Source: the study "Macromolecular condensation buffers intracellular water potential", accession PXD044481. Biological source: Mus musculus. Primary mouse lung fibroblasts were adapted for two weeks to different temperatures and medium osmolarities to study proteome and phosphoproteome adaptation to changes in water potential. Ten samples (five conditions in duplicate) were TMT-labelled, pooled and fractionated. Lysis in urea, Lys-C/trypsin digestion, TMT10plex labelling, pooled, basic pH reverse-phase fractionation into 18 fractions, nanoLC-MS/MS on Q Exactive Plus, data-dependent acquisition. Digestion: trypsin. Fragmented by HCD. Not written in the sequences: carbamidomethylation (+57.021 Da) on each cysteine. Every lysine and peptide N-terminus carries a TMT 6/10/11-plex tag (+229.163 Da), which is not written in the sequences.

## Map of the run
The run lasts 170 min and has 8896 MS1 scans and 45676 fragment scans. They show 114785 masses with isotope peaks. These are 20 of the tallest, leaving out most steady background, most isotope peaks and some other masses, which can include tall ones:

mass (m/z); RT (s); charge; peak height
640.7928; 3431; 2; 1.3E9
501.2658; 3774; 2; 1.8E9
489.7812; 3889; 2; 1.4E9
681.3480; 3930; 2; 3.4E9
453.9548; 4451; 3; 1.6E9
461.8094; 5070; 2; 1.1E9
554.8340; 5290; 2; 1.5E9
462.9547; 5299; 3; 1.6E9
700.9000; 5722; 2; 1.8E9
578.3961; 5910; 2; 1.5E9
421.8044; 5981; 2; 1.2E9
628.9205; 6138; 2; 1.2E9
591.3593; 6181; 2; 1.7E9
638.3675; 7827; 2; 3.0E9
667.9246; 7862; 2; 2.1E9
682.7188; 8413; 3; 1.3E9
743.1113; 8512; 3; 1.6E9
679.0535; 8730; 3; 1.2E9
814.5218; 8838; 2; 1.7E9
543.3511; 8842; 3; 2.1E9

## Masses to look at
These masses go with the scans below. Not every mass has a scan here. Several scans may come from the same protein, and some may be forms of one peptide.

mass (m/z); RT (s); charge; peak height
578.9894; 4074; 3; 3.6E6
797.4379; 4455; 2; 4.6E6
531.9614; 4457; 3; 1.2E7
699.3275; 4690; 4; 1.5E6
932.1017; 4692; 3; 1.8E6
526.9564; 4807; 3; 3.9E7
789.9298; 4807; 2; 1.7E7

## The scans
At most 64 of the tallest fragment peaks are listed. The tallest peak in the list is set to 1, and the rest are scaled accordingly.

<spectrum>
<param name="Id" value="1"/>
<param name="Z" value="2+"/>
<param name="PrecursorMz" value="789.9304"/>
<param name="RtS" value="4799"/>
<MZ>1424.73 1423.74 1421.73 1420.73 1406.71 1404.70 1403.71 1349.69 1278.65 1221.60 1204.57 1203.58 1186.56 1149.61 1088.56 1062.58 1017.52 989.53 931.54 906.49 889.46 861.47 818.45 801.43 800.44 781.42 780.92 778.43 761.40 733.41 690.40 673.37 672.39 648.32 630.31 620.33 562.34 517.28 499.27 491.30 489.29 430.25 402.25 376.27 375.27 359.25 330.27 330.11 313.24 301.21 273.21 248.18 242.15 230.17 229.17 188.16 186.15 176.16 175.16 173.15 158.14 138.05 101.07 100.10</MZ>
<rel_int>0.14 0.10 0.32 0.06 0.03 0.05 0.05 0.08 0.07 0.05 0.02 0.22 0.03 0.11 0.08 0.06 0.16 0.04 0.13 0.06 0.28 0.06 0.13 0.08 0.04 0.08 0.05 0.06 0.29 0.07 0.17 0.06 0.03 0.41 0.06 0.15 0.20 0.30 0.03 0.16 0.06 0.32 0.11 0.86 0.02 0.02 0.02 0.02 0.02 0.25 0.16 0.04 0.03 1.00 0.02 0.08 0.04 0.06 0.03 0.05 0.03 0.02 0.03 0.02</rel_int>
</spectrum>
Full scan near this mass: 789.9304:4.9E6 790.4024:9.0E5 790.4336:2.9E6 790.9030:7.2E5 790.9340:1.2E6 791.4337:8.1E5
Putative IDs: {"AESMLQQADK": 0.99}
Source protein: Plastin-3 (Pls3, Q99K51)
Ion assignments: y(1) 376.27; y(2) 491.30; y(3) 562.34; y(4) 690.40; y(5) 818.45; y(6) 931.54; y(7) 1062.58; y(8) 1149.61; y(9) 1278.65; b(1) 301.21; b(2) 430.25; b(3) 517.28; b(4) 648.32; b(5) 761.40; b(6) 889.46; b(7) 1017.52; b(8) 1088.56; b(9) 1203.58; y(1)-NH3 359.25; y(4)-H2O 672.39; y(4)-NH3 673.37; y(5)-H2O 800.44; y(5)-NH3 801.43; b(3)-H2O 499.27; b(4)-H2O 630.31; b(9)-NH3 1186.56; a(1) 273.21; a(2) 402.25; a(3) 489.29; a(4) 620.33; a(5) 733.41; a(6) 861.47; a(7) 989.53; parent-H2O^2 780.92; parent-NH3^2 781.42; LQ internal 242.15; imm Q 101.07; intact tag 230.17

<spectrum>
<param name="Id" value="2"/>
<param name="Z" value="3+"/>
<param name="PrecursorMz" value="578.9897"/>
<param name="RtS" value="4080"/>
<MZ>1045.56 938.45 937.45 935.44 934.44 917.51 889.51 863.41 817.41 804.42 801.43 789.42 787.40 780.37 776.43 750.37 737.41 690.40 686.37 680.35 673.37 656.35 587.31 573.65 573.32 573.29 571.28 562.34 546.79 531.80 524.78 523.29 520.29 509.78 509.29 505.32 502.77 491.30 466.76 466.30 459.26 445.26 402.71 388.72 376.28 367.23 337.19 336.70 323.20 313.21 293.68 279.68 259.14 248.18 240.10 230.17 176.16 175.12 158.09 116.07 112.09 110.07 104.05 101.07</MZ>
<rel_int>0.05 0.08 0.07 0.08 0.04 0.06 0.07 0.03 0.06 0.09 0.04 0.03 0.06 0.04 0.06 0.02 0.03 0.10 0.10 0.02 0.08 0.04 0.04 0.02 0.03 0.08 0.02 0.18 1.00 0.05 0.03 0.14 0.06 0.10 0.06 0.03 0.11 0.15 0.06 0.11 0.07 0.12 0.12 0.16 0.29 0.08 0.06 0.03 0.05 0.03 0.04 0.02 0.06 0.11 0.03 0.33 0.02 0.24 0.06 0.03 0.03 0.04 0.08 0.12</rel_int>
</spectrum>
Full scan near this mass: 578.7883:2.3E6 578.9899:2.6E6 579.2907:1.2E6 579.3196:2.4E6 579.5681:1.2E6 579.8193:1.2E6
Compared with scan 1, this peptide measures about 156.10 Da heavier. Shared peaks include scan 1's y(1), y(2), y(3) and y(4). Moved by the same mass: scan 1's b(4) to 804.42 (b(5) here), b(5) to 917.51 (b(6) here), b(6) to 1045.56 (b(7) here).
Putative IDs: {"RAESMLQQADK": 0.99}
Source protein: Plastin-3 (Pls3, Q99K51)
Ion assignments: y(1) 376.28; y(2) 491.30; y(3) 562.34; y(4) 690.40; b(3)^2 293.68; b(4)^2 337.19; b(5) 804.42; b(5)^2 402.71; b(6) 917.51; b(6)^2 459.26; b(7) 1045.56; b(7)^2 523.29; b(8)^2 587.31; b(10)^2 680.35; y(4)-H2O^2 336.70; y(5)-NH3 801.43; b(4)-NH3 656.35; b(5)-NH3 787.40; a(5) 776.43; a(6) 889.51; imm Q 101.07; imm M 104.05; imm R-NH3 112.09; intact tag 230.17

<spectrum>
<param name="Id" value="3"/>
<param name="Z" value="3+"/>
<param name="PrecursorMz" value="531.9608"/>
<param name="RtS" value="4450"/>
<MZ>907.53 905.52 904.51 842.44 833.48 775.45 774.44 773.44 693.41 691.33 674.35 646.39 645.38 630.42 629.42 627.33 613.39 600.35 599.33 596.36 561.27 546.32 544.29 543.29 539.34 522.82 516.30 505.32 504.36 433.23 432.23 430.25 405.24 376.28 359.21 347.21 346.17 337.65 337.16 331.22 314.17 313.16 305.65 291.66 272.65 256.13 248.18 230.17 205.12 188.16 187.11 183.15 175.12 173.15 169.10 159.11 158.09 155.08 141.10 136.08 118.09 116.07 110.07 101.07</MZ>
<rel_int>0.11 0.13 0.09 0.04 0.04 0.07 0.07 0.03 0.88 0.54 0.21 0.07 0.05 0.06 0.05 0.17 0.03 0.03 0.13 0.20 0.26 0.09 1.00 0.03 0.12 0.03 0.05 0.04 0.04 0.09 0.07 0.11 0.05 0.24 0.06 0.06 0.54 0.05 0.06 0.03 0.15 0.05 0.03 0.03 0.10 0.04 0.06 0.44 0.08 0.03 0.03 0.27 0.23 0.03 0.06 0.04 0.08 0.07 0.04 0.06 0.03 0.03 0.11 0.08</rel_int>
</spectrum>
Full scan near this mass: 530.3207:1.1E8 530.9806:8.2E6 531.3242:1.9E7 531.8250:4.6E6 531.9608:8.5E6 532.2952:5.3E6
Putative IDs: {"EANM(ox)PLPGYK": 0.99}
Source protein: Plastin-3 (Pls3, Q99K51)
Ion assignments: y(1) 376.28; y(2) 539.34; y(3) 596.36; y(4) 693.41; y(4)^2 347.21; b(1) 359.21; b(2) 430.25; b(3) 544.29; b(4) 691.33; b(4)-CH4SO 627.33; a(1) 331.22; a(3) 516.30; PG internal 155.08; imm Y 136.08; intact tag 230.17

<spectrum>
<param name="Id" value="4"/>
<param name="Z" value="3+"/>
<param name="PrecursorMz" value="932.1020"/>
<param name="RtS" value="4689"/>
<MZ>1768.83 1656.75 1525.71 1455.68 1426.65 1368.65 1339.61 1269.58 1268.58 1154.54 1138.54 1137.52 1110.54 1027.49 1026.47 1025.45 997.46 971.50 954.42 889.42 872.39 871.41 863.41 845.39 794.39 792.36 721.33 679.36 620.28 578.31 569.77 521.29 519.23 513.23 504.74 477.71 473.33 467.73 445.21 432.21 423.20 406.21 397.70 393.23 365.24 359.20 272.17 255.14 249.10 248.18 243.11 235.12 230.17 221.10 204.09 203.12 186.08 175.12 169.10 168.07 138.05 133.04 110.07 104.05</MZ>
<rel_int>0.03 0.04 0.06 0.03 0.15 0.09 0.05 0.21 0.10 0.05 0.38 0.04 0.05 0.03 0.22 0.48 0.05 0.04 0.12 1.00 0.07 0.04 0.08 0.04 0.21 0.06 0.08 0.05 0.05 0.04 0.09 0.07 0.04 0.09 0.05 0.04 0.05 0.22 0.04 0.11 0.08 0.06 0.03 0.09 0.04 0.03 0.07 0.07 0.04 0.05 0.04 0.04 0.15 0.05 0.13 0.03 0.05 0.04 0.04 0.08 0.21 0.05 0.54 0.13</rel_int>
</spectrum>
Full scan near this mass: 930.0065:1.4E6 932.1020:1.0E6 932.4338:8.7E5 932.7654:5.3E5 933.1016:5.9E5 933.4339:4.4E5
Putative IDs: {"YQGTDCALMVSANQHPATTCSPR": 0.99}
Source protein: 5-oxoprolinase (Oplah, Q8K010)
Ion assignments: y(1) 175.12; y(2) 272.17; y(3) 359.20; y(4) 519.23; y(5) 620.28; y(6) 721.33; y(7) 792.36; y(8) 889.42; y(8)^2 445.21; y(9) 1026.47; y(10) 1154.54; y(11) 1268.58; y(12) 1339.61; y(13) 1426.65; y(14) 1525.71; y(15) 1656.75; b(1) 393.23; b(2) 521.29; b(3) 578.31; b(4) 679.36; b(5) 794.39; b(6) 954.42; b(7) 1025.45; b(8) 1138.54; b(9) 1269.58; b(10) 1368.65; b(11) 1455.68; b(14) 1768.83; y(2)-NH3 255.14; y(8)-H2O 871.41; y(8)-NH3 872.39; y(9)-H2O^2 504.74; a(1) 365.24; a(7) 997.46; a(8) 1110.54; PA internal 169.10; HP internal 235.12; NQ internal 243.11; imm M 104.05; imm H 110.07; imm C(cam) 133.04; intact tag 230.17

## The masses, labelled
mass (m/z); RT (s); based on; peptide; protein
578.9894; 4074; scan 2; RAESMLQQADK; Pls3
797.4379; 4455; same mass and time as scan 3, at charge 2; EANM(ox)PLPGYK; Pls3
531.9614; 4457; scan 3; EANM(ox)PLPGYK; Pls3
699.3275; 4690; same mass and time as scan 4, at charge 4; YQGTDCALMVSANQHPATTCSPR; Oplah
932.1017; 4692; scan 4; YQGTDCALMVSANQHPATTCSPR; Oplah
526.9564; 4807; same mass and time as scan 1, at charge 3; AESMLQQADK; Pls3
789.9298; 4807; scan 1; AESMLQQADK; Pls3

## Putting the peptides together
- Scans 1, 2 and 3: 3 peptides of Plastin-3 (Pls3, Q99K51). These scans cover residues 43-52 and 336-346 of its 630 residues.